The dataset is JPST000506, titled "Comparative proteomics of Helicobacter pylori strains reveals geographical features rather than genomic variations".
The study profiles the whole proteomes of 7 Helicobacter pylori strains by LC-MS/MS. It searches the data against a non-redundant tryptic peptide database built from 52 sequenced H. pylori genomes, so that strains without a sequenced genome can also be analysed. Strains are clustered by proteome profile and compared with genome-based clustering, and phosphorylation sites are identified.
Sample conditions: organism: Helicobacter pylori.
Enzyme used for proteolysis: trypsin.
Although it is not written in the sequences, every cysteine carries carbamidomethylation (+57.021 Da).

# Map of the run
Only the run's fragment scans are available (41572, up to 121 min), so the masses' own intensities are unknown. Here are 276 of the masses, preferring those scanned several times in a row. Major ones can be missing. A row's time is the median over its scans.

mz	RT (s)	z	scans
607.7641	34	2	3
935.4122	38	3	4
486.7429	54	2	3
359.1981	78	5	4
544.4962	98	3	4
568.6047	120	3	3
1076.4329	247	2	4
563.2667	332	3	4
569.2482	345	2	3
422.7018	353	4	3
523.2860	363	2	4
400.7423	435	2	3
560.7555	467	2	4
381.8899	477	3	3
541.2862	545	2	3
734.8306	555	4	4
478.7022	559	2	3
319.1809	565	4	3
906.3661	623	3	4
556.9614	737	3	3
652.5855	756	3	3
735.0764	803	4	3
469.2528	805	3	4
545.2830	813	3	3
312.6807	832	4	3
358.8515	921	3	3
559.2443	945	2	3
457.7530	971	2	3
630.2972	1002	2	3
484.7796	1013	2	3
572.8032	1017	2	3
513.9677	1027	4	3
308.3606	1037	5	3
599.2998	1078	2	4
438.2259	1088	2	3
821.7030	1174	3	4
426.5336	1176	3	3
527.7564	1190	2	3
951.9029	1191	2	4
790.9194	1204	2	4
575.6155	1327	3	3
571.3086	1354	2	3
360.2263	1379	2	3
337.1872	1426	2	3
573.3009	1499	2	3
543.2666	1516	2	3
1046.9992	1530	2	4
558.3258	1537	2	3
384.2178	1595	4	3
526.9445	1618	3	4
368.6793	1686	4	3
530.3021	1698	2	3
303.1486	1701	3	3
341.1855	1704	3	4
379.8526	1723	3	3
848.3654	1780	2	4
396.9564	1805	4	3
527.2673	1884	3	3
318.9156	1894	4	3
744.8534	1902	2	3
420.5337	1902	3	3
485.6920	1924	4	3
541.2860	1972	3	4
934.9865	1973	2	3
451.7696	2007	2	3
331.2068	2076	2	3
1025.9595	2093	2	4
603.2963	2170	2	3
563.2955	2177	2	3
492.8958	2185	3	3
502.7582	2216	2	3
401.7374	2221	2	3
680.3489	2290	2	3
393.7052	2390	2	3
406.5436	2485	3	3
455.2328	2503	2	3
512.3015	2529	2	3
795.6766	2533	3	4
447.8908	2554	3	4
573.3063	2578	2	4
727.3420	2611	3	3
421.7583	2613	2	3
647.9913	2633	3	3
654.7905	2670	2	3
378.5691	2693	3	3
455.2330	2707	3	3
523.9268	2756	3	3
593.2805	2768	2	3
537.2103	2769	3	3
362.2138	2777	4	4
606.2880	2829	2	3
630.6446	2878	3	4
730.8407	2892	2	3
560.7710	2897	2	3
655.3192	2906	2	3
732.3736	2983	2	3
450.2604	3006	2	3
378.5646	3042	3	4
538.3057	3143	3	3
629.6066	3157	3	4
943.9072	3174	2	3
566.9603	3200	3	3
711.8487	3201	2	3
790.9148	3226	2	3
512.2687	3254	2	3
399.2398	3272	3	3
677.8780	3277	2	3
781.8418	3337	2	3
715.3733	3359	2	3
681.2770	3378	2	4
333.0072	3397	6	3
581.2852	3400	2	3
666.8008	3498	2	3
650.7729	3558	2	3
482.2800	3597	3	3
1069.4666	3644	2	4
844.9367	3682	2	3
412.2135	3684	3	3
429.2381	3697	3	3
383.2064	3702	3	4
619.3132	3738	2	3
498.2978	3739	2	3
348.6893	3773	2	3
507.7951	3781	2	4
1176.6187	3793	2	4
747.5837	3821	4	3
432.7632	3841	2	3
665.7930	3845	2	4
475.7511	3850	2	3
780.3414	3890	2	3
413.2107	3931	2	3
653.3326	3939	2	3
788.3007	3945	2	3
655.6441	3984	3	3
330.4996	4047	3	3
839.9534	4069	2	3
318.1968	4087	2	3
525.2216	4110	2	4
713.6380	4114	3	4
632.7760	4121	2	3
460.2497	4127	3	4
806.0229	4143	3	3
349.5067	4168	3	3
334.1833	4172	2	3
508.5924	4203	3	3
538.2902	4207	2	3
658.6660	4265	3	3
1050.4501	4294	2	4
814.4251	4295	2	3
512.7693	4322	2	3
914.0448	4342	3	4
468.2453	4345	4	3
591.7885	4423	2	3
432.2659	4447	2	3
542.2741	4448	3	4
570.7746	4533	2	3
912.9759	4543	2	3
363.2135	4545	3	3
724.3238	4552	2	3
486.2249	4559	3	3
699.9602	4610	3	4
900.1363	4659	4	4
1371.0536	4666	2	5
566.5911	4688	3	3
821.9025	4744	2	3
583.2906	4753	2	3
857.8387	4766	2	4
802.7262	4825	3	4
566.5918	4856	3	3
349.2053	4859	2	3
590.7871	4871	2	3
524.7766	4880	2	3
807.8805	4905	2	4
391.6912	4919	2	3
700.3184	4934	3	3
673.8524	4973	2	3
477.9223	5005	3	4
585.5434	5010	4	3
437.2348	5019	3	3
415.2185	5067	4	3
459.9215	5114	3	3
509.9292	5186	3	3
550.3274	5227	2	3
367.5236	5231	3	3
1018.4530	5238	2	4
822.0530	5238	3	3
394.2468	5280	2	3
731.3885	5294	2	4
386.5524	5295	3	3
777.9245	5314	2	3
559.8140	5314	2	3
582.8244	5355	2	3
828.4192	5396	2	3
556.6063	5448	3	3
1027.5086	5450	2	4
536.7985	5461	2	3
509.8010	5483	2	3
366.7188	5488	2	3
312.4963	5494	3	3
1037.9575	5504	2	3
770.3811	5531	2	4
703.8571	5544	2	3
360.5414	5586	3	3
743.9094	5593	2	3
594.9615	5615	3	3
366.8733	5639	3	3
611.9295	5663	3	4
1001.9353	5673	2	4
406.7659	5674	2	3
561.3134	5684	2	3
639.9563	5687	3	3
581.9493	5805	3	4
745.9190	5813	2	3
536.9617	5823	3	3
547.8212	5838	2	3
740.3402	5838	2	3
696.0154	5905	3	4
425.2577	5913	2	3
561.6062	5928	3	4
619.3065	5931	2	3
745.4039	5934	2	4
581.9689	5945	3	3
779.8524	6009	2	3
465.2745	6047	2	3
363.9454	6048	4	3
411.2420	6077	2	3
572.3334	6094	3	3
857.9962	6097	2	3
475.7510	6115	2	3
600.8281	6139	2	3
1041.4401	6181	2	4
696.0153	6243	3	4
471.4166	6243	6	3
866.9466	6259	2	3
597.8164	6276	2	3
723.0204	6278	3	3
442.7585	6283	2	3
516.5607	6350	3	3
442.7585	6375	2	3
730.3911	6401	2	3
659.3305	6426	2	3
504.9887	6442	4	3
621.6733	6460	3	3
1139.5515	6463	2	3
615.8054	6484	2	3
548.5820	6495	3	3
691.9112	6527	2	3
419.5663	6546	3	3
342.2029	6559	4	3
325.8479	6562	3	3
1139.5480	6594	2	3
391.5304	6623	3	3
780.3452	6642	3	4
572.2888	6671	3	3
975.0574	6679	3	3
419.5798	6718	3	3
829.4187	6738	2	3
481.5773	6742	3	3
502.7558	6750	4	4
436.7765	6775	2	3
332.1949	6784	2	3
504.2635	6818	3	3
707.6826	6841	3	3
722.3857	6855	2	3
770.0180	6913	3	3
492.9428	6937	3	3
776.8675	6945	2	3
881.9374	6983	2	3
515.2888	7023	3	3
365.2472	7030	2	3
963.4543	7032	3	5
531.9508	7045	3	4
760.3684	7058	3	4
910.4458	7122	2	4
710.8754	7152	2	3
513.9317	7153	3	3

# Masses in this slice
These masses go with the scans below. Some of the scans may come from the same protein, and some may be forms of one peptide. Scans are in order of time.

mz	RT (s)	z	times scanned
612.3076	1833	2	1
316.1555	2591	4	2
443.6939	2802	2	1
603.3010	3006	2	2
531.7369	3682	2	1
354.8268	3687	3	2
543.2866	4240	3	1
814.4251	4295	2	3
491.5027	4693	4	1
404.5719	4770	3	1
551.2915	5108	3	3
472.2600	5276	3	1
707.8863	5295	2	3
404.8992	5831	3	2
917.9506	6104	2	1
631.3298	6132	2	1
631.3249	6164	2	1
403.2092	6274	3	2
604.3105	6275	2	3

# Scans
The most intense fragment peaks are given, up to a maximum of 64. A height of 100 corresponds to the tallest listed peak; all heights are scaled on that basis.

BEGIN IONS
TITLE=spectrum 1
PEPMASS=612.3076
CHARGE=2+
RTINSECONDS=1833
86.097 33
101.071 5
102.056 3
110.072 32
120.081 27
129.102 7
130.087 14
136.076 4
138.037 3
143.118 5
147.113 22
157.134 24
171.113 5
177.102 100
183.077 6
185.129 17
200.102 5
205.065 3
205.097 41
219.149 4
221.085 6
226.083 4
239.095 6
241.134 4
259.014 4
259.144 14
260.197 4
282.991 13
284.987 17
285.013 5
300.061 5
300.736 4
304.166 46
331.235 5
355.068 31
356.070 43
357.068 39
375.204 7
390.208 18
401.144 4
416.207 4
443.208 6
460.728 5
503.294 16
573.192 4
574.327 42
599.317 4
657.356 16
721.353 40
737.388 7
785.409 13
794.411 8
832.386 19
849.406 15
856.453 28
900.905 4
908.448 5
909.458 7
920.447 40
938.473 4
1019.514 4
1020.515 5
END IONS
Ions assigned:
  86.097 immonium L/I
  101.071 immonium Q
  102.056 immonium E
  120.081 immonium F
  129.102 y(1)-H2O
  130.087 y(1)-NH3
  143.118 int. VA-CO
  147.113 y(1)
  157.134 int. AI-CO
  171.113 int. VA
  177.102 a(2)
  185.129 int. AI
  200.102 int. AQ
  205.065 int. M(+15.99)G
  205.097 b(2)
  260.197 y(2)
  304.166 b(3)
  331.235 y(3)
  375.204 b(4)
  416.207 y(8)-H2O++
  460.728 y(9)++
  574.327 y(6)
  657.356 y(7)-CH4SO
  721.353 y(7)
  832.386 y(8)-NH3
  849.406 y(8)
  856.453 y(9)-CH4SO
  920.447 y(9)
  1019.514 y(10)
  1020.515 y(10) M+1
Interpretation: GFVAQM(+15.99)GGEAIK
Conf.: 99%
Protein: Bifunctional DNA-directed RNA polymerase subunit beta-beta' (rpoBC, O25806)

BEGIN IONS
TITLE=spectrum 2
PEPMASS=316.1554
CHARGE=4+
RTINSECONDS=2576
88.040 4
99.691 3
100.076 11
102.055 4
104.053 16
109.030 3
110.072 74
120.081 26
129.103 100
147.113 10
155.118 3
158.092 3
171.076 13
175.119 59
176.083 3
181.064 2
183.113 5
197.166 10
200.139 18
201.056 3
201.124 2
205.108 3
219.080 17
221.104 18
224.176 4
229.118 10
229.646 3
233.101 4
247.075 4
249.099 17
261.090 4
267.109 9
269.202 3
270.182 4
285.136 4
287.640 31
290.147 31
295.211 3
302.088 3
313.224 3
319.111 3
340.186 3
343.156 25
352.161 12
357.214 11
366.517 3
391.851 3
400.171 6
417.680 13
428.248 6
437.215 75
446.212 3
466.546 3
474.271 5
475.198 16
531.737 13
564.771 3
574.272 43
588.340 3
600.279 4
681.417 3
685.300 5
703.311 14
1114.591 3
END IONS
Ions assigned:
  88.040 immonium D
  102.055 immonium E
  104.053 immonium M
  110.072 immonium H
  120.081 immonium F
  158.092 y(1)-NH3
  175.119 y(1)
  183.113 b(2)-NH3
  200.139 b(2)
  201.124 int. LD-CO
  219.080 int. DM-CO
  229.118 int. LD
  247.075 int. DM
  249.099 int. EH-H2O
  261.090 int. ME
  267.109 int. EH
  285.136 int. HF
  287.640 y(4)++
  290.147 y(2)
  295.211 b(3)-H2O
  313.224 b(3)
  343.156 y(5)-H2O++
  352.161 y(5)++
  357.214 int. KLD
  417.680 y(6)++
  428.248 b(4)
  437.215 y(3)
  475.198 y(7)++
  531.737 y(8)++
  574.272 y(4)
  685.300 y(5)-H2O
  703.311 y(5)
Interpretation: AKLDMEHFDR
Conf.: 99%
Protein: Bifunctional DNA-directed RNA polymerase subunit beta-beta' (rpoBC, O25806)

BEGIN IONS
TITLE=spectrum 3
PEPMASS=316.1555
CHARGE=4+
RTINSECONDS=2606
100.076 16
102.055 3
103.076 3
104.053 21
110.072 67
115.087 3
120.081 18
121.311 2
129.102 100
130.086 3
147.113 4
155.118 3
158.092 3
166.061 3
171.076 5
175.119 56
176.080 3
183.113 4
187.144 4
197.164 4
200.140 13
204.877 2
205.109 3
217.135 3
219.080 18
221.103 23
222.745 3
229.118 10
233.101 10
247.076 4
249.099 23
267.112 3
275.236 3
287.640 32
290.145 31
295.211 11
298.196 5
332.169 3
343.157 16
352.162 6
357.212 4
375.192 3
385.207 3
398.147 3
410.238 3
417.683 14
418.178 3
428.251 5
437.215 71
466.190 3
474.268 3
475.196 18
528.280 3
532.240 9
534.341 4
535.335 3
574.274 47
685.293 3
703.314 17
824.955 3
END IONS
The same precursor as scan 2. The peaks in common include scan 2's y(2), y(3), y(4), y(4)++, y(5), y(5)++, y(6)++ and y(7)++.
Ions assigned:
  102.055 immonium E
  104.053 immonium M
  110.072 immonium H
  120.081 immonium F
  158.092 y(1)-NH3
  175.119 y(1)
  183.113 b(2)-NH3
  200.140 b(2)
  219.080 int. DM-CO
  229.118 int. LD
  247.076 int. DM
  287.640 y(4)++
  290.145 y(2)
  295.211 b(3)-H2O
  343.157 y(5)-H2O++
  352.162 y(5)++
  357.212 int. KLD
  398.147 int. MEH
  410.238 b(4)-H2O
  417.683 y(6)++
  428.251 b(4)
  437.215 y(3)
  466.190 y(7)-H2O++
  475.196 y(7)++
  574.274 y(4)
  703.314 y(5)
Interpretation: AKLDMEHFDR
Conf.: 99%
Protein: Bifunctional DNA-directed RNA polymerase subunit beta-beta' (rpoBC, O25806)

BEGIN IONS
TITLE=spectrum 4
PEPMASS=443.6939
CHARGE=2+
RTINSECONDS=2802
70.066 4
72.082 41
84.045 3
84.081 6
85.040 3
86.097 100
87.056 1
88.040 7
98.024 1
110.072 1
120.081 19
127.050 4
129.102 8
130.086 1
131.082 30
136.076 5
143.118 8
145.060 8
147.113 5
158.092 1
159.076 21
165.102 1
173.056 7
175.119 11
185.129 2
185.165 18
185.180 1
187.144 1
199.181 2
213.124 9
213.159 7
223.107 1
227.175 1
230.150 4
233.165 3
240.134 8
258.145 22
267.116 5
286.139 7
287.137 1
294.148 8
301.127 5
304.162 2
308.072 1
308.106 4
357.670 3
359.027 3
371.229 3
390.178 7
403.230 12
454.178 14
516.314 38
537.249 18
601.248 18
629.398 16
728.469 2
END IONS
Ions assigned:
  84.081 immonium K-NH3
  86.097 immonium L/I
  88.040 a(1)
  120.081 immonium F
  129.102 y(1)-H2O
  130.086 y(1)-NH3
  145.060 a(2)
  147.113 y(1)
  173.056 b(2)
  230.150 y(2)-CH4SO
  258.145 a(3)
  286.139 b(3)
  294.148 y(2)
  301.127 y(4)++
  308.072 int. CM(+15.99)
  308.106 int. FC
  357.670 y(5)++
  390.178 y(3)-CH4SO
  454.178 y(3)
  537.249 y(4)-CH4SO
  601.248 y(4)
Interpretation: DGLFCM(+15.99)K
Conf.: 99%
Protein: Bifunctional DNA-directed RNA polymerase subunit beta-beta' (rpoBC, O25806)
Probable co-eluting peptide: SAVILVER [z=2] - b(2) 159.076, y(1) 175.119, y(2) 304.162, b(4) 371.229, y(3) 403.230, y(4) 516.314, y(5) 629.398, y(6) 728.469

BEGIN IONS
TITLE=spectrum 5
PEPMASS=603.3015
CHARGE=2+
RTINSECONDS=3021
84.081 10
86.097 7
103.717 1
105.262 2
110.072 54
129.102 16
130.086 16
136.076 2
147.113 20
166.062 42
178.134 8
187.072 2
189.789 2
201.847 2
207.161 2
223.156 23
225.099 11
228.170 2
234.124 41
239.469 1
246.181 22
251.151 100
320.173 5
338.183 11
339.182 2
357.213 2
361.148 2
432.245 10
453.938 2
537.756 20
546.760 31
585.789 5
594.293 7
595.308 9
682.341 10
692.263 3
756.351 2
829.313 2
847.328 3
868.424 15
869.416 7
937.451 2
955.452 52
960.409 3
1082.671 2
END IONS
Ions assigned:
  84.081 immonium K-NH3
  86.097 immonium L/I
  110.072 immonium H
  129.102 y(1)-H2O
  130.086 y(1)-NH3
  136.076 immonium Y
  147.113 y(1)
  187.072 int. GE
  223.156 a(2)
  225.099 int. HS
  228.170 y(2)-H2O
  246.181 y(2)
  251.151 b(2)
  320.173 b(3)-H2O
  338.183 b(3)
  357.213 y(3)-H2O
  361.148 int. SWS
  432.245 y(4)
  537.756 y(9)-H2O++
  546.760 y(9)++
  594.293 precursor-H2O++
  595.308 y(5)
  682.341 y(6)
  756.351 b(6)-H2O
  868.424 y(7)
  937.451 y(8)-H2O
  955.452 y(8)
Interpretation: IHSWSYGEVK
Conf.: 99%
Protein: Bifunctional DNA-directed RNA polymerase subunit beta-beta' (rpoBC, O25806)

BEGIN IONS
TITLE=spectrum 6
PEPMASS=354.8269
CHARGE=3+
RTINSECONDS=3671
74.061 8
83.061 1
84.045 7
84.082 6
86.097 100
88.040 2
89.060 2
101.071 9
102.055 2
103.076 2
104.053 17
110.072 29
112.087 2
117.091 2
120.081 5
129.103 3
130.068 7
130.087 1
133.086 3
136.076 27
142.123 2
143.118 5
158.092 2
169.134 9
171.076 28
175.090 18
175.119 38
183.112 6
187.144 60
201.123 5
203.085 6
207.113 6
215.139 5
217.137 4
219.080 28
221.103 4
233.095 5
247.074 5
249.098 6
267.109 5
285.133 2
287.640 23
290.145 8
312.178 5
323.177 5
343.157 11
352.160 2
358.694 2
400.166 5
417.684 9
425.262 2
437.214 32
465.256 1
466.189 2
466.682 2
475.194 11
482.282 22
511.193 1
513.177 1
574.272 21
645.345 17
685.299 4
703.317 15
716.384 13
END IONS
Against scan 2, the neutral mass is about 199.13 Da lighter. Recurring here: scan 2's y(2), y(3), y(4), y(4)++, y(5), y(5)++, y(6)++ and y(7)++.
Ions assigned:
  84.045 immonium E-H2O
  86.097 immonium L/I
  88.040 immonium D
  102.055 immonium E
  104.053 immonium M
  110.072 immonium H
  112.087 immonium R-NH3
  120.081 immonium F
  158.092 y(1)-NH3
  175.119 y(1)
  201.123 a(2)
  219.080 int. DM-CO
  247.074 int. DM
  249.098 int. EH-H2O
  267.109 int. EH
  285.133 int. HF
  287.640 y(4)++
  290.145 y(2)
  343.157 y(5)-H2O++
  352.160 y(5)++
  417.684 y(6)++
  437.214 y(3)
  466.189 y(7)-H2O++
  466.682 y(7)-NH3++
  475.194 y(7)++
  513.177 int. DMEH
  574.272 y(4)
  685.299 y(5)-H2O
  703.317 y(5)
Interpretation: LDMEHFDR
Conf.: 99%
Protein: Bifunctional DNA-directed RNA polymerase subunit beta-beta' (rpoBC, O25806)

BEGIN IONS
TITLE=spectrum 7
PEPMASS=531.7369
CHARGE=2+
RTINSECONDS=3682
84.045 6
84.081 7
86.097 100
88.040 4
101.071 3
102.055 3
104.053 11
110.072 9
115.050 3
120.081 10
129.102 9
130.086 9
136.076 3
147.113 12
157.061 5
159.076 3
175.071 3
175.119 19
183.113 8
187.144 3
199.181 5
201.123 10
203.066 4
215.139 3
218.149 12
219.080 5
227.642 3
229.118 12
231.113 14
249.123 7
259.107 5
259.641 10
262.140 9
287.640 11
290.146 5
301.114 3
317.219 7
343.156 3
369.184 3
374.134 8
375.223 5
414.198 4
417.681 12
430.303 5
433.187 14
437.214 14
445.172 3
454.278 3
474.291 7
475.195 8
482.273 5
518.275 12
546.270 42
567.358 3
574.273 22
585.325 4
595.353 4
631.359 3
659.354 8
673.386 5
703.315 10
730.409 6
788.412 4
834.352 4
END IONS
The same neutral mass as scan 6, at another charge and at about the same time. The peaks in common include that scan's y(1), y(2), y(3), y(4), y(4)++, y(5), y(6)++ and y(7)++.
Ions assigned:
  84.045 immonium E-H2O
  86.097 immonium L/I
  88.040 immonium D
  102.055 immonium E
  104.053 immonium M
  110.072 immonium H
  120.081 immonium F
  175.119 y(1)
  201.123 a(2)
  229.118 b(2)
  287.640 y(4)++
  290.146 y(2)
  343.156 y(5)-H2O++
  417.681 y(6)++
  437.214 y(3)
  475.195 y(7)++
  574.273 y(4)
  703.315 y(5)
  834.352 y(6)
Interpretation: LDMEHFDR
Conf.: 99%
Protein: Bifunctional DNA-directed RNA polymerase subunit beta-beta' (rpoBC, O25806)
Probable co-eluting peptide: M(+15.99)REIISDGNELVAK [z=3] - y(1) 147.113, y(2) 218.149, y(3) 317.219, y(4) 430.303, b(3) 433.187, b(4) 546.270, b(5) 659.354, y(6) 673.386, y(7) 730.409

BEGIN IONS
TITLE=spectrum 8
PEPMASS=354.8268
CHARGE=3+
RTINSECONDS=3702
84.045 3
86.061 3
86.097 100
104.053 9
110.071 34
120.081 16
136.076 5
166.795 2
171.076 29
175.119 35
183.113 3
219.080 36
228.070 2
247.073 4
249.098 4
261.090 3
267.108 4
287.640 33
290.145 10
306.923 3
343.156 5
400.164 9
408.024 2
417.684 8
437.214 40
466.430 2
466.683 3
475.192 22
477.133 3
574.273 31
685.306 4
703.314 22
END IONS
The same precursor as scan 6. The peaks in common include scan 6's y(1), y(2), y(3), y(4), y(4)++, y(5), y(6)++ and y(7)++.
Ions assigned:
  84.045 immonium E-H2O
  86.097 immonium L/I
  104.053 immonium M
  110.071 immonium H
  120.081 immonium F
  175.119 y(1)
  219.080 int. DM-CO
  247.073 int. DM
  249.098 int. EH-H2O
  261.090 int. ME
  267.108 int. EH
  287.640 y(4)++
  290.145 y(2)
  343.156 y(5)-H2O++
  417.684 y(6)++
  437.214 y(3)
  466.683 y(7)-NH3++
  475.192 y(7)++
  574.273 y(4)
  685.306 y(5)-H2O
  703.314 y(5)
Interpretation: LDMEHFDR
Conf.: 99%
Protein: Bifunctional DNA-directed RNA polymerase subunit beta-beta' (rpoBC, O25806)

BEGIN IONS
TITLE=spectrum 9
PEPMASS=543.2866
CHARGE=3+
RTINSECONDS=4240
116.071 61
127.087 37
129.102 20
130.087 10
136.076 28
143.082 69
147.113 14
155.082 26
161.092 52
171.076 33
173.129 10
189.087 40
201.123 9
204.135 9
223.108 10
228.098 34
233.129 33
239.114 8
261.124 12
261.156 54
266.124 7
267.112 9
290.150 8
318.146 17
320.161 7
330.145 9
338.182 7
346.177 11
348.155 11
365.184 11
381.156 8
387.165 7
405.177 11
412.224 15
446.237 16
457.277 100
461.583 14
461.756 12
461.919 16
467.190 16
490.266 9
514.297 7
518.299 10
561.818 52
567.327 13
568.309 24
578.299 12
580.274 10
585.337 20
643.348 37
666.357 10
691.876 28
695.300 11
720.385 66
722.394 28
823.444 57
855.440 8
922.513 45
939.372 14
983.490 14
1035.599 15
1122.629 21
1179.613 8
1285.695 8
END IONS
Ions assigned:
  127.087 int. GP-CO
  129.102 y(1)-H2O
  130.087 y(1)-NH3
  136.076 immonium Y
  147.113 y(1)
  155.082 int. GP
  161.092 a(2)
  171.076 b(2)-H2O
  173.129 int. SL-CO
  189.087 b(2)
  201.123 int. SL
  204.135 y(2)
  228.098 b(3)-H2O
  233.129 int. PY-CO
  239.114 int. TH
  261.124 int. PY
  261.156 y(3)
  266.124 int. HQ
  318.146 int. GPY
  330.145 int. PYS-H2O
  338.182 int. VTH
  348.155 int. PYS
  405.177 int. GPYS
  412.224 y(8)++
  457.277 y(5)
  461.583 y(13)+++
  461.756 y(9)++
  461.919 y(13)+++ M+1
  518.299 y(10)++
  561.818 y(11)++
  568.309 y(6)-NH3
  585.337 y(6)
  643.348 y(12)++
  691.876 y(13)++
  720.385 y(14)++
  722.394 y(7)
  823.444 y(8)
  922.513 y(9)
  1035.599 y(10)
  1122.629 y(11)
  1285.695 y(12)
Interpretation: STGPYSLVTHQPVGGK
Conf.: 99%
Protein: Bifunctional DNA-directed RNA polymerase subunit beta-beta' (rpoBC, O25806)
Probable co-eluting peptide: HEEALDEDLNVAM(+15.99)K [z=3] - b(2) 267.112, y(3) 365.184, b(4) 467.190, y(5) 578.299, b(5) 580.274, b(6) 695.300, b(8) 939.372

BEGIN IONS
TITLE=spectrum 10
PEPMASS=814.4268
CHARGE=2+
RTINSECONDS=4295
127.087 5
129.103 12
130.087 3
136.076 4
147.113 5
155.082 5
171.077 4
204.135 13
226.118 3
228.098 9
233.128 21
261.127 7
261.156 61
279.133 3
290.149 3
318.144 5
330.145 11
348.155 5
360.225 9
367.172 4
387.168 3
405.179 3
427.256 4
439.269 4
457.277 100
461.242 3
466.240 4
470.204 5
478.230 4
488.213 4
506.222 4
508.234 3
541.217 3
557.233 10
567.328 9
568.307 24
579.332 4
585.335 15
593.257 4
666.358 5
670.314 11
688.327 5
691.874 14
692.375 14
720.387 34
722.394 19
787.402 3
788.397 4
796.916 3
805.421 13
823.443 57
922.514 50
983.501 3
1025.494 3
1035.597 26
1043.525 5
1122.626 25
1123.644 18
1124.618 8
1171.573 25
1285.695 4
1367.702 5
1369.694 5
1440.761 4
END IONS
Same neutral mass as scan 9, in a different charge state. Recurring here: scan 9's y(7), y(8), y(9), y(10), y(11), y(12), y(13)++ and y(14)++.
Ions assigned:
  127.087 int. GP-CO
  129.103 y(1)-H2O
  130.087 y(1)-NH3
  136.076 immonium Y
  147.113 y(1)
  155.082 int. GP
  171.077 b(2)-H2O
  204.135 y(2)
  226.118 int. QP
  228.098 b(3)-H2O
  261.156 y(3)
  318.144 int. GPY
  330.145 int. PYS-H2O
  348.155 int. PYS
  360.225 y(4)
  367.172 int. THQ
  405.179 int. GPYS
  457.277 y(5)
  461.242 int. PYSL
  466.240 int. VTHQ
  478.230 a(5)
  488.213 b(5)-H2O
  506.222 b(5)
  568.307 y(6)-NH3
  585.335 y(6)
  593.257 b(6)
  688.327 b(7)-H2O
  691.874 y(13)++
  692.375 y(13)++ M+1
  720.387 y(14)++
  722.394 y(7)
  787.402 b(8)-H2O
  805.421 b(8)
  823.443 y(8)
  922.514 y(9)
  1025.494 b(10)-H2O
  1035.597 y(10)
  1043.525 b(10)
  1122.626 y(11)
  1171.573 b(11)
  1285.695 y(12)
  1367.702 b(13)
Interpretation: STGPYSLVTHQPVGGK
Conf.: 99%
Protein: Bifunctional DNA-directed RNA polymerase subunit beta-beta' (rpoBC, O25806)

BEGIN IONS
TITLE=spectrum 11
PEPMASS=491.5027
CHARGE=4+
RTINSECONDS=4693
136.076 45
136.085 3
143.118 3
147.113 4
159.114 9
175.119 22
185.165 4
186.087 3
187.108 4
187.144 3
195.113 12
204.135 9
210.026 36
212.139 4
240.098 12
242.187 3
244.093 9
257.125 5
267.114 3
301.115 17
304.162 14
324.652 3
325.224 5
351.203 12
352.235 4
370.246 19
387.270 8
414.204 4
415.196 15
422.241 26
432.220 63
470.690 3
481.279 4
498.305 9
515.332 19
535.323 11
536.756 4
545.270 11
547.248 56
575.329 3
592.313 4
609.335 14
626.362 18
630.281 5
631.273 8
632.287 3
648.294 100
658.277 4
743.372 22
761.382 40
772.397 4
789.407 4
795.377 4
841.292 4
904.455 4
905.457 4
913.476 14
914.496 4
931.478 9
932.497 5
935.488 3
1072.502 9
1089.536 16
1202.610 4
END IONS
Ions assigned:
  136.076 immonium Y
  175.119 y(1)
  186.087 int. QG
  242.187 b(2)
  244.093 int. DQ
  257.125 int. QQ
  301.115 int. DQG
  304.162 y(2)
  324.652 y(5)++
  352.235 b(3)-H2O
  370.246 b(3)
  415.196 y(3)-NH3
  432.220 y(3)
  481.279 b(4)-NH3
  498.305 b(4)
  536.756 b(9)-NH3++
  545.270 b(9)++
  547.248 y(4)
  609.335 b(5)-NH3
  626.362 b(5)
  630.281 y(5)-H2O
  631.273 y(5)-NH3
  648.294 y(5)
  743.372 y(6)-H2O
  761.382 y(6)
  772.397 b(6)-NH3
  904.455 b(7)
  905.457 b(7) M+1
  913.476 y(8)-H2O
  931.478 y(8)
  1072.502 b(9)-NH3
  1089.536 b(9)
  1202.610 b(10)
Interpretation: KIQQQYDQGLLTDQER
Conf.: 99%
Protein: Bifunctional DNA-directed RNA polymerase subunit beta-beta' (rpoBC, O25806)

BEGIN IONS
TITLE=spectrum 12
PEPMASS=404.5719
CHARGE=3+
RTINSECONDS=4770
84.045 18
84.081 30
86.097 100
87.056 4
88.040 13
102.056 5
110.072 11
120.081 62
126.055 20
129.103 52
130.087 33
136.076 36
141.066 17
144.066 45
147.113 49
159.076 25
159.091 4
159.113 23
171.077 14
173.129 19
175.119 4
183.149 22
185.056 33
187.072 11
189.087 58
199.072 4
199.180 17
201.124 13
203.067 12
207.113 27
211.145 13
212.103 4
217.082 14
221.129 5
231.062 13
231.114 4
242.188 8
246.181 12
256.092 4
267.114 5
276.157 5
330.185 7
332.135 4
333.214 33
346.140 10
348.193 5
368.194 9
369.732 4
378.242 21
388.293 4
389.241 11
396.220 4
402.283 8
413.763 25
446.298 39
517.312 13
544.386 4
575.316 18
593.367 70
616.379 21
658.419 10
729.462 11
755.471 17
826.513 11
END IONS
Ions assigned:
  84.081 immonium K-NH3
  86.097 immonium L/I
  87.056 immonium N
  88.040 a(1)
  129.103 y(1)-H2O
  130.087 y(1)-NH3
  147.113 y(1)
  203.067 a(2)
  231.062 b(2)
  368.194 int. PNGV
  369.732 y(7)-NH3++
  378.242 y(7)++
  388.293 y(3)
  544.386 y(5)
  658.419 y(6)
  755.471 y(7)
Interpretation: DDILPNGVIKK
Conf.: 99%
Protein: Bifunctional DNA-directed RNA polymerase subunit beta-beta' (rpoBC, O25806)

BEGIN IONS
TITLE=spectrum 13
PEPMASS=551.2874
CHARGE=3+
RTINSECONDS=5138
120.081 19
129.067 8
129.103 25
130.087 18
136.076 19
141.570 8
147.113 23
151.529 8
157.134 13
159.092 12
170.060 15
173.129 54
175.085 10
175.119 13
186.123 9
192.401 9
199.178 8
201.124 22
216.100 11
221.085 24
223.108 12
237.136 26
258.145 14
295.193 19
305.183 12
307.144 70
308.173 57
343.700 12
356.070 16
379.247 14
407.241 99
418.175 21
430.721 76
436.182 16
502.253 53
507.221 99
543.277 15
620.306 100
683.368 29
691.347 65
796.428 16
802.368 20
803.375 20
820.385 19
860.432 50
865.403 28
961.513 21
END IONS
Ions assigned:
  129.103 y(1)-H2O
  130.087 y(1)-NH3
  147.113 y(1)
  173.129 int. LS-CO
  201.124 int. LS
  216.100 int. SQ
  237.136 int. VH
  307.144 y(2)
  308.173 b(3)
  343.700 b(7)-H2O++
  379.247 a(4)
  407.241 b(4)
  418.175 y(3)-H2O
  436.182 y(3)
  507.221 y(4)
  620.306 y(5)
  691.347 y(6)
  802.368 y(7)-H2O
  803.375 y(7)-H2O M+1
  820.385 y(7)
  961.513 b(9)
Interpretation: AVHVPLSQEAIAECK
Conf.: 99%
Protein: Bifunctional DNA-directed RNA polymerase subunit beta-beta' (rpoBC, O25806)

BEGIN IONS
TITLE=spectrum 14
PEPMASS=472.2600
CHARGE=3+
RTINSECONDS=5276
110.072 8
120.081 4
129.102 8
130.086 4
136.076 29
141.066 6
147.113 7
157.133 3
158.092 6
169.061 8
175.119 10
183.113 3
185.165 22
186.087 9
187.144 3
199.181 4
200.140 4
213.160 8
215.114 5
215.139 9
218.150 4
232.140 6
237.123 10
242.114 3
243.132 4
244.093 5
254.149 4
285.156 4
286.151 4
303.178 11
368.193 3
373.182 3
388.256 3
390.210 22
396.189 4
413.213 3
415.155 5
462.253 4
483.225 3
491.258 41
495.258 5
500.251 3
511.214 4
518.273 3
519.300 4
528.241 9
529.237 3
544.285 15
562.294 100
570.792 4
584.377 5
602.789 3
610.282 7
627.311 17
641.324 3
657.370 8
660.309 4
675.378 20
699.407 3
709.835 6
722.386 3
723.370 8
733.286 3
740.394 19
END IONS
Ions assigned:
  158.092 y(1)-NH3
  175.119 y(1)
  185.165 a(2)
  186.087 int. QG
  213.160 b(2)
  215.114 y(2)-NH3
  232.140 y(2)
  244.093 int. DQ
  285.156 int. GNI
  286.151 y(3)-NH3
  303.178 y(3)
  373.182 y(4)-NH3
  390.210 y(4)
  413.213 int. QGNI
  415.155 int. DQGN
  491.258 y(5)
  495.258 b(5)-H2O
  544.285 y(6)-H2O
  562.294 y(6)
  610.282 b(6)-NH3
  627.311 b(6)
  657.370 y(7)-H2O
  675.378 y(7)
  722.386 b(7)-H2O
  723.370 b(7)-NH3
  740.394 b(7)
Interpretation: VLDQGNIIATSAGR
Conf.: 99%
Protein: Bifunctional DNA-directed RNA polymerase subunit beta-beta' (rpoBC, O25806)

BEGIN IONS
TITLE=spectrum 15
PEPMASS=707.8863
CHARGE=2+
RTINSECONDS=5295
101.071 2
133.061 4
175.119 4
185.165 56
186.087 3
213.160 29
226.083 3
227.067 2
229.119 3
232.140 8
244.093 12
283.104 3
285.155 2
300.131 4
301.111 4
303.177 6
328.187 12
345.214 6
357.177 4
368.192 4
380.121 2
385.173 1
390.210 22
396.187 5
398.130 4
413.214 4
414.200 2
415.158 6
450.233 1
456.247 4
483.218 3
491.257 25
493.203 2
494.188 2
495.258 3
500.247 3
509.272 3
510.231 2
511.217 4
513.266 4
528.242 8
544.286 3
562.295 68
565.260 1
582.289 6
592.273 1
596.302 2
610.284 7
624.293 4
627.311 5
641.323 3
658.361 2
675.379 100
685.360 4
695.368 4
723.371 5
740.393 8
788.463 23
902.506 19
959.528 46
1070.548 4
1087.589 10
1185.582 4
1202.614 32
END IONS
Same neutral mass as scan 14, in a different charge state and at about the same time. Recurring here: that scan's b(7), y(1), y(2), y(3), y(4), y(5), y(6) and y(7).
Ions assigned:
  101.071 immonium Q
  175.119 y(1)
  185.165 a(2)
  186.087 int. QG
  213.160 b(2)
  229.119 int. LD
  232.140 y(2)
  244.093 int. DQ
  285.155 int. GNI
  300.131 int. QGN
  303.177 y(3)
  328.187 b(3)
  357.177 int. LDQ
  390.210 y(4)
  413.214 int. QGNI
  414.200 int. LDQG
  415.158 int. DQGN
  456.247 b(4)
  491.257 y(5)
  495.258 b(5)-H2O
  513.266 b(5)
  562.295 y(6)
  610.284 b(6)-NH3
  627.311 b(6)
  675.379 y(7)
  723.371 b(7)-NH3
  740.393 b(7)
  788.463 y(8)
  902.506 y(9)
  959.528 y(10)
  1087.589 y(11)
  1185.582 y(12)-NH3
  1202.614 y(12)
Interpretation: VLDQGNIIATSAGR
Conf.: 99%
Protein: Bifunctional DNA-directed RNA polymerase subunit beta-beta' (rpoBC, O25806)

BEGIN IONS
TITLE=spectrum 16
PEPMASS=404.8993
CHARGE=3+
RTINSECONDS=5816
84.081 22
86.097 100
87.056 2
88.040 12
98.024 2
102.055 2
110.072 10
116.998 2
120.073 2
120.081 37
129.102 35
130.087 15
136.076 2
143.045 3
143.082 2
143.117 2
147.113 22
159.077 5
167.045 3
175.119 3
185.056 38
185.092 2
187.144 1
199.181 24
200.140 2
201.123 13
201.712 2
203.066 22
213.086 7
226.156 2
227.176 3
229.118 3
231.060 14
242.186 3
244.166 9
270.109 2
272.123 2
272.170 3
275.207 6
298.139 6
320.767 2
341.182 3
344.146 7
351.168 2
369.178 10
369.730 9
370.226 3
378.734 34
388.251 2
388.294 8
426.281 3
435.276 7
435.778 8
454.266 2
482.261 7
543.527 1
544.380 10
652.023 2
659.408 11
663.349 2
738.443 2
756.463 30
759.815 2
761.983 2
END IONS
Relative to scan 12, the neutral mass is about 0.98 Da heavier. The peaks in common include scan 12's b(2), y(1), y(3) and y(5). Shifted by that mass, divided by the ion's charge: scan 12's y(6) to 659.408, y(7) to 756.463, y(7)++ to 378.734.
Ions assigned:
  84.081 immonium K-NH3
  86.097 immonium L/I
  88.040 a(1)
  129.102 y(1)-H2O
  130.087 y(1)-NH3
  147.113 y(1)
  185.092 int. PN(+0.98)-CO
  199.181 int. IL-CO
  201.123 int. DI-CO
  203.066 a(2)
  213.086 int. PN(+0.98)
  227.176 int. IL
  229.118 int. DI
  231.060 b(2)
  242.186 int. IK
  270.109 int. PN(+0.98)G
  272.123 int. N(+0.98)GV
  275.207 y(2)
  344.146 b(3)
  369.178 int. PN(+0.98)GV
  370.226 y(7)-NH3++
  378.734 y(7)++
  388.294 y(3)
  435.276 y(8)++
  435.778 y(8)++ M+1
  482.261 int. PN(+0.98)GVI
  544.380 y(5)
  659.408 y(6)
  756.463 y(7)
Interpretation: DDILPN(+0.98)GVIKK
Conf.: 99%
Protein: Bifunctional DNA-directed RNA polymerase subunit beta-beta' (rpoBC, O25806)

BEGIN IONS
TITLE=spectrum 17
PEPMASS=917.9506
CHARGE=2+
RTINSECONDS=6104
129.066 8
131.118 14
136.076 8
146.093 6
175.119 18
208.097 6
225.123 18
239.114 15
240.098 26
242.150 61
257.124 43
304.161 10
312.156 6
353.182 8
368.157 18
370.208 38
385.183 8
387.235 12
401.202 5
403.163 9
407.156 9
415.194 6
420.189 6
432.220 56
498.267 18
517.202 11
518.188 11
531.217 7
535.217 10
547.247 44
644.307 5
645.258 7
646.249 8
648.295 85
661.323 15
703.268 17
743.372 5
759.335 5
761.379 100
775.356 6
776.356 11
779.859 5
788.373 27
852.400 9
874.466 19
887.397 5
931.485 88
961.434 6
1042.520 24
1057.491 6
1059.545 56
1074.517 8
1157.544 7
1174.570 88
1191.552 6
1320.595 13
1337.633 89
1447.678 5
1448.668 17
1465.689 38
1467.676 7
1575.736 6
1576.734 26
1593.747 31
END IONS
Compared with scan 11, the neutral mass is about 128.10 Da lighter. Shared peaks include that scan's y(1), y(2), y(3), y(4), y(5), y(6) and y(8). Moved by the same mass: scan 11's b(3) to 242.150 (b(2) here), b(4) to 370.208 (b(3) here), b(5) to 498.267 (b(4) here), b(7) to 776.356 (b(6) here), b(9) to 961.434 (b(8) here).
Ions assigned:
  136.076 immonium Y
  175.119 y(1)
  225.123 b(2)-NH3
  242.150 b(2)
  257.124 int. QQ
  304.161 y(2)
  353.182 b(3)-NH3
  370.208 b(3)
  385.183 int. QQQ
  407.156 int. QYD
  415.194 y(3)-NH3
  420.189 int. QQY
  432.220 y(3)
  498.267 b(4)
  535.217 int. QQYD
  547.247 y(4)
  644.307 b(5)-NH3
  648.295 y(5)
  743.372 y(6)-H2O
  759.335 b(6)-NH3
  761.379 y(6)
  776.356 b(6)
  788.373 y(13)-H2O++
  852.400 y(14)-H2O++
  874.466 y(7)
  887.397 b(7)-NH3
  931.485 y(8)
  961.434 b(8)
  1042.520 y(9)-NH3
  1057.491 b(9)-NH3
  1059.545 y(9)
  1074.517 b(9)
  1157.544 y(10)-NH3
  1174.570 y(10)
  1320.595 y(11)-NH3
  1337.633 y(11)
  1447.678 y(12)-H2O
  1448.668 y(12)-NH3
  1465.689 y(12)
  1575.736 y(13)-H2O
  1576.734 y(13)-NH3
  1593.747 y(13)
Interpretation: IQQQYDQGLLTDQER
Conf.: 99%
Protein: Bifunctional DNA-directed RNA polymerase subunit beta-beta' (rpoBC, O25806)

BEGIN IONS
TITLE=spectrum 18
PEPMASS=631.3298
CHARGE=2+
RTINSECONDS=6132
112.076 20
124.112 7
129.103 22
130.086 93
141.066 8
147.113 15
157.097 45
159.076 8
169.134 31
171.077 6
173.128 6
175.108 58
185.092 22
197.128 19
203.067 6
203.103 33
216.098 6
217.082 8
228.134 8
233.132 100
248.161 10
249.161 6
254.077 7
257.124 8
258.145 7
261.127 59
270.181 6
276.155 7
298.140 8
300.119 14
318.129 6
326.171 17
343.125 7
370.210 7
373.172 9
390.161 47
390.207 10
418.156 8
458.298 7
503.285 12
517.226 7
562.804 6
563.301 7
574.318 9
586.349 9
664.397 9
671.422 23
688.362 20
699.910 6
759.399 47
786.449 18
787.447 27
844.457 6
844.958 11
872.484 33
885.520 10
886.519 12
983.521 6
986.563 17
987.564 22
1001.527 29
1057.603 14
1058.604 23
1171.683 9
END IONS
Ions assigned:
  129.103 y(1)-H2O
  130.086 y(1)-NH3
  147.113 y(1)
  197.128 b(2)-CH4SO
  233.132 a(2)
  257.124 int. ANA
  258.145 y(2)-H2O
  261.127 b(2)
  276.155 y(2)
  326.171 b(3)-CH4SO
  370.210 int. IANA
  373.172 y(3)-NH3
  503.285 y(4)
  574.318 y(5)
  688.362 y(6)
  759.399 y(7)
  872.484 y(8)
  983.521 y(9)-H2O
  1001.527 y(9)
Interpretation: M(+15.99)LEIANAINEK
Conf.: 99%
Protein: Bifunctional DNA-directed RNA polymerase subunit beta-beta' (rpoBC, O25806)
Probable co-eluting peptide: TTDSSAGVLATVDGRPITK [z=3] - b(2) 203.103, y(2) 248.161, b(3) 318.129, y(4) 458.298, y(6) 671.422, y(7) 786.449, y(8) 885.520, y(9) 986.563, y(10) 1057.603

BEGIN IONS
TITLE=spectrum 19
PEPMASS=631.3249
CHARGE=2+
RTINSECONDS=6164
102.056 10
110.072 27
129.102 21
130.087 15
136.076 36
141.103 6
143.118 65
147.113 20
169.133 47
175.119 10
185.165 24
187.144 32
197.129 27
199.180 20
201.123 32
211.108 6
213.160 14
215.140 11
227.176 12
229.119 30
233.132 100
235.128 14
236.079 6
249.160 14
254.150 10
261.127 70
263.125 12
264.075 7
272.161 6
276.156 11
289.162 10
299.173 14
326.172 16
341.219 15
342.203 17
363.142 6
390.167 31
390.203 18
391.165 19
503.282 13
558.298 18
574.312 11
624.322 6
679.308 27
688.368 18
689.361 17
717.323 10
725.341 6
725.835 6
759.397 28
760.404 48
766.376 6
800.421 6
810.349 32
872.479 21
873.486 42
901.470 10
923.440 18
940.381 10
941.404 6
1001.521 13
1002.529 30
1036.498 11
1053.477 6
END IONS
Same precursor as scan 18. The peaks in common include scan 18's y(1), y(2), y(4), y(5), y(6), y(7), y(8) and y(9).
Ions assigned:
  102.056 immonium E
  129.102 y(1)-H2O
  130.087 y(1)-NH3
  147.113 y(1)
  197.129 b(2)-CH4SO
  233.132 a(2)
  261.127 b(2)
  276.156 y(2)
  299.173 int. IAN
  326.172 b(3)-CH4SO
  390.167 b(3)
  390.203 y(3)
  503.282 y(4)
  574.312 y(5)
  688.368 y(6)
  759.397 y(7)
  872.479 y(8)
  1001.521 y(9)
Interpretation: M(+15.99)LEIANAINEK
Conf.: 99%
Protein: Bifunctional DNA-directed RNA polymerase subunit beta-beta' (rpoBC, O25806)

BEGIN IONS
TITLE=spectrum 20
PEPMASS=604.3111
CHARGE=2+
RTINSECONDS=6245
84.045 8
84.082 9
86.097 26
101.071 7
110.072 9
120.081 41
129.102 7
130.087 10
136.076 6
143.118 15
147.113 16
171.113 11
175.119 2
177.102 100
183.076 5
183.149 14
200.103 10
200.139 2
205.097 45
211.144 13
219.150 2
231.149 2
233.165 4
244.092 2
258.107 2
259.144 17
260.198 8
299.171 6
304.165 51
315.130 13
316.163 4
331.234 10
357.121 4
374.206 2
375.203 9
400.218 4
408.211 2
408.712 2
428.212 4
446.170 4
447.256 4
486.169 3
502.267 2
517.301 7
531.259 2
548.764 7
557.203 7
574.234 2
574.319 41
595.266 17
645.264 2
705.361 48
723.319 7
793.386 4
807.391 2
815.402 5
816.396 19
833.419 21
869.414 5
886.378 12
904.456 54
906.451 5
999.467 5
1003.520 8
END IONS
Relative to scan 1, the neutral mass is about 15.99 Da lighter. The peaks in common include that scan's b(2), b(3), b(4), y(1), y(2), y(3) and y(6). Moved by the same mass: that scan's y(7) to 705.361, y(8) to 833.419, y(9) to 904.456, y(10) to 1003.520.
Ions assigned:
  84.045 immonium E-H2O
  84.082 immonium K-NH3
  86.097 immonium L/I
  101.071 immonium Q
  120.081 immonium F
  129.102 y(1)-H2O
  130.087 y(1)-NH3
  143.118 int. VA-CO
  147.113 y(1)
  171.113 int. VA
  177.102 a(2)
  200.103 int. AQ
  205.097 b(2)
  244.092 int. GGE
  258.107 int. GEA
  260.198 y(2)
  299.171 int. VAQ
  304.165 b(3)
  315.130 int. GGEA
  331.234 y(3)
  375.203 b(4)
  408.211 y(8)-H2O++
  408.712 y(8)-H2O++ M+1
  502.267 y(10)++
  517.301 y(5)
  574.319 y(6)
  705.361 y(7)
  815.402 y(8)-H2O
  816.396 y(8)-NH3
  833.419 y(8)
  904.456 y(9)
  1003.520 y(10)
Interpretation: GFVAQMGGEAIK
Conf.: 99%
Protein: Bifunctional DNA-directed RNA polymerase subunit beta-beta' (rpoBC, O25806)

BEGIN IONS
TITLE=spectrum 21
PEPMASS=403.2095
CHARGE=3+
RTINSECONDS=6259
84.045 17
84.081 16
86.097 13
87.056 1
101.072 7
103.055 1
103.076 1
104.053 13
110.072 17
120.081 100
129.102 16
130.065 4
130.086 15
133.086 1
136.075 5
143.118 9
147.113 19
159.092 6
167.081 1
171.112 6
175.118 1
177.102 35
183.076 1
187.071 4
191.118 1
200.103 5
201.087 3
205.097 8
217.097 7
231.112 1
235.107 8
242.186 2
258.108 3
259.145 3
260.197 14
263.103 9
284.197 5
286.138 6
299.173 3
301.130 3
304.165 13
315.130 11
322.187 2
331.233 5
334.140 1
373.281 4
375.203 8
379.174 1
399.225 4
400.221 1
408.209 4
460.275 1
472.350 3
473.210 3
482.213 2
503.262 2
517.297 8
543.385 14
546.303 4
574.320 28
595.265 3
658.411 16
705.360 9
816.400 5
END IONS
Same neutral mass as scan 20, in a different charge state and at about the same time. The peaks in common include scan 20's b(3), b(4), y(1), y(2), y(3), y(5), y(6) and y(7).
Ions assigned:
  84.045 immonium E-H2O
  84.081 immonium K-NH3
  86.097 immonium L/I
  101.072 immonium Q
  104.053 immonium M
  120.081 immonium F
  129.102 y(1)-H2O
  130.086 y(1)-NH3
  143.118 int. VA-CO
  147.113 y(1)
  171.112 int. VA
  177.102 a(2)
  183.076 int. EA-H2O
  187.071 int. GE
  200.103 int. AQ
  201.087 int. EA
  205.097 b(2)
  242.186 y(2)-H2O
  258.108 int. GEA
  260.197 y(2)
  299.173 int. VAQ
  304.165 b(3)
  315.130 int. GGEA
  331.233 y(3)
  375.203 b(4)
  408.209 y(8)-H2O++
  460.275 y(4)
  503.262 b(5)
  517.297 y(5)
  574.320 y(6)
  705.360 y(7)
Interpretation: GFVAQMGGEAIK
Conf.: 99%
Protein: Bifunctional DNA-directed RNA polymerase subunit beta-beta' (rpoBC, O25806)
Probable co-eluting peptide: FDAVILK [z=2] - b(2) 263.103, b(3) 334.140, y(3) 373.281, y(4) 472.350, y(5) 543.385, y(6) 658.411

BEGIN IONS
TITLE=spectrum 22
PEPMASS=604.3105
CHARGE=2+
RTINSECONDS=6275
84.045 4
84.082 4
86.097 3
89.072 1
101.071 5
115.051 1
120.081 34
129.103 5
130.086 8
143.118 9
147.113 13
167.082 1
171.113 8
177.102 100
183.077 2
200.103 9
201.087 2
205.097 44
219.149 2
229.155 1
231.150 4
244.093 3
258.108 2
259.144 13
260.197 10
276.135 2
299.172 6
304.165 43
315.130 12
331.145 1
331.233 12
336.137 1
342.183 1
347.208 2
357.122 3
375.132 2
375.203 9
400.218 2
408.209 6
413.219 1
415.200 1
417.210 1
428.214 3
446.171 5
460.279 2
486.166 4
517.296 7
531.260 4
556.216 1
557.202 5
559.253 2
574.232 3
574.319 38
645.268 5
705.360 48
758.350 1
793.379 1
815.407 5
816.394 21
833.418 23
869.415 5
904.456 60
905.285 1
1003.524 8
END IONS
Same neutral mass as scan 21, in a different charge state and at about the same time. Shared peaks include that scan's b(4), y(1), y(2), y(3), y(4), y(5), y(6) and y(7).
Ions assigned:
  84.045 immonium E-H2O
  84.082 immonium K-NH3
  86.097 immonium L/I
  101.071 immonium Q
  115.051 int. GG
  120.081 immonium F
  129.103 y(1)-H2O
  130.086 y(1)-NH3
  143.118 int. VA-CO
  147.113 y(1)
  171.113 int. VA
  177.102 a(2)
  183.077 int. EA-H2O
  200.103 int. AQ
  201.087 int. EA
  205.097 b(2)
  244.093 int. GGE
  258.108 int. GEA
  260.197 y(2)
  299.172 int. VAQ
  304.165 b(3)
  315.130 int. GGEA
  331.145 int. AQM
  331.233 y(3)
  347.208 a(4)
  375.132 int. MGGE
  375.203 b(4)
  408.209 y(8)-H2O++
  417.210 y(8)++
  460.279 y(4)
  517.296 y(5)
  574.319 y(6)
  705.360 y(7)
  815.407 y(8)-H2O
  816.394 y(8)-NH3
  833.418 y(8)
  904.456 y(9)
  1003.524 y(10)
Interpretation: GFVAQMGGEAIK
Conf.: 99%
Protein: Bifunctional DNA-directed RNA polymerase subunit beta-beta' (rpoBC, O25806)

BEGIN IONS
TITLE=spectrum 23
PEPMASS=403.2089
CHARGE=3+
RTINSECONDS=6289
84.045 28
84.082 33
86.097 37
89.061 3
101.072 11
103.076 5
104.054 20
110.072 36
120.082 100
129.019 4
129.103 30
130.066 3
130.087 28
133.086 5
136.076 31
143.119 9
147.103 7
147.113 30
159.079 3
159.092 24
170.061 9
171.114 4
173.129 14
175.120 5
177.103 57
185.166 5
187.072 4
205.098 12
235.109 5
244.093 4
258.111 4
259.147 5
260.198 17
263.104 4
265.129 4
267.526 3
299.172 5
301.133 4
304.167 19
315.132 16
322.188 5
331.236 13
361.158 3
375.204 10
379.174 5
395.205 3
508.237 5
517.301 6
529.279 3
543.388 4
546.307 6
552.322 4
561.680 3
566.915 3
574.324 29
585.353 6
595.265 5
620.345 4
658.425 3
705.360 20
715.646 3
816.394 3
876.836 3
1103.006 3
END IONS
The same neutral mass as scan 22, at another charge and at about the same time. Shared peaks include scan 22's b(3), b(4), y(1), y(2), y(3), y(5), y(6) and y(7).
Ions assigned:
  84.045 immonium E-H2O
  84.082 immonium K-NH3
  86.097 immonium L/I
  101.072 immonium Q
  104.054 immonium M
  120.082 immonium F
  129.103 y(1)-H2O
  130.087 y(1)-NH3
  143.119 int. VA-CO
  147.113 y(1)
  171.114 int. VA
  177.103 a(2)
  187.072 int. GE
  205.098 b(2)
  244.093 int. GGE
  258.111 int. GEA
  260.198 y(2)
  299.172 int. VAQ
  304.167 b(3)
  315.132 int. GGEA
  331.236 y(3)
  375.204 b(4)
  517.301 y(5)
  574.324 y(6)
  705.360 y(7)
  816.394 y(8)-NH3
Interpretation: GFVAQMGGEAIK
Conf.: 99%
Protein: Bifunctional DNA-directed RNA polymerase subunit beta-beta' (rpoBC, O25806)

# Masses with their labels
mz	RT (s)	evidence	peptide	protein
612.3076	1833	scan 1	GFVAQM(+15.99)GGEAIK	rpoBC
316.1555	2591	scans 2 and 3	AKLDMEHFDR	rpoBC
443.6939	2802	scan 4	DGLFCM(+15.99)K	rpoBC
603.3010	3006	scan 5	IHSWSYGEVK	rpoBC
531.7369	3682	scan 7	LDMEHFDR	rpoBC
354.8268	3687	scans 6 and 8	LDMEHFDR	rpoBC
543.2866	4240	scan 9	STGPYSLVTHQPVGGK	rpoBC
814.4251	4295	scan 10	STGPYSLVTHQPVGGK	rpoBC
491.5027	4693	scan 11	KIQQQYDQGLLTDQER	rpoBC
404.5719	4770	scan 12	DDILPNGVIKK	rpoBC
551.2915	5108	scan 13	AVHVPLSQEAIAECK	rpoBC
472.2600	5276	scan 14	VLDQGNIIATSAGR	rpoBC
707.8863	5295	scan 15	VLDQGNIIATSAGR	rpoBC
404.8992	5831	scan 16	DDILPN(+0.98)GVIKK	rpoBC
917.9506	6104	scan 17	IQQQYDQGLLTDQER	rpoBC
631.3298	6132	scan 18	M(+15.99)LEIANAINEK	rpoBC
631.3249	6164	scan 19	M(+15.99)LEIANAINEK	rpoBC
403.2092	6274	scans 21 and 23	GFVAQMGGEAIK	rpoBC
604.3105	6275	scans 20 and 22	GFVAQMGGEAIK	rpoBC

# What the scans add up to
- Scans 1, 2, 3, 4, 5, 6, 7, 8, 9, 10, 11, 12, 13, 14, 15, 16, 17, 18, 19, 20, 21, 22 and 23: 12 peptides of Bifunctional DNA-directed RNA polymerase subunit beta-beta' (rpoBC, O25806). These scans cover residues 964-973, 1067-1077, 1175-1185, 1279-1294, 1409-1418, 1433-1439, 1564-1575, 1856-1870, 1939-1952 and 2039-2054 of its 2890 residues.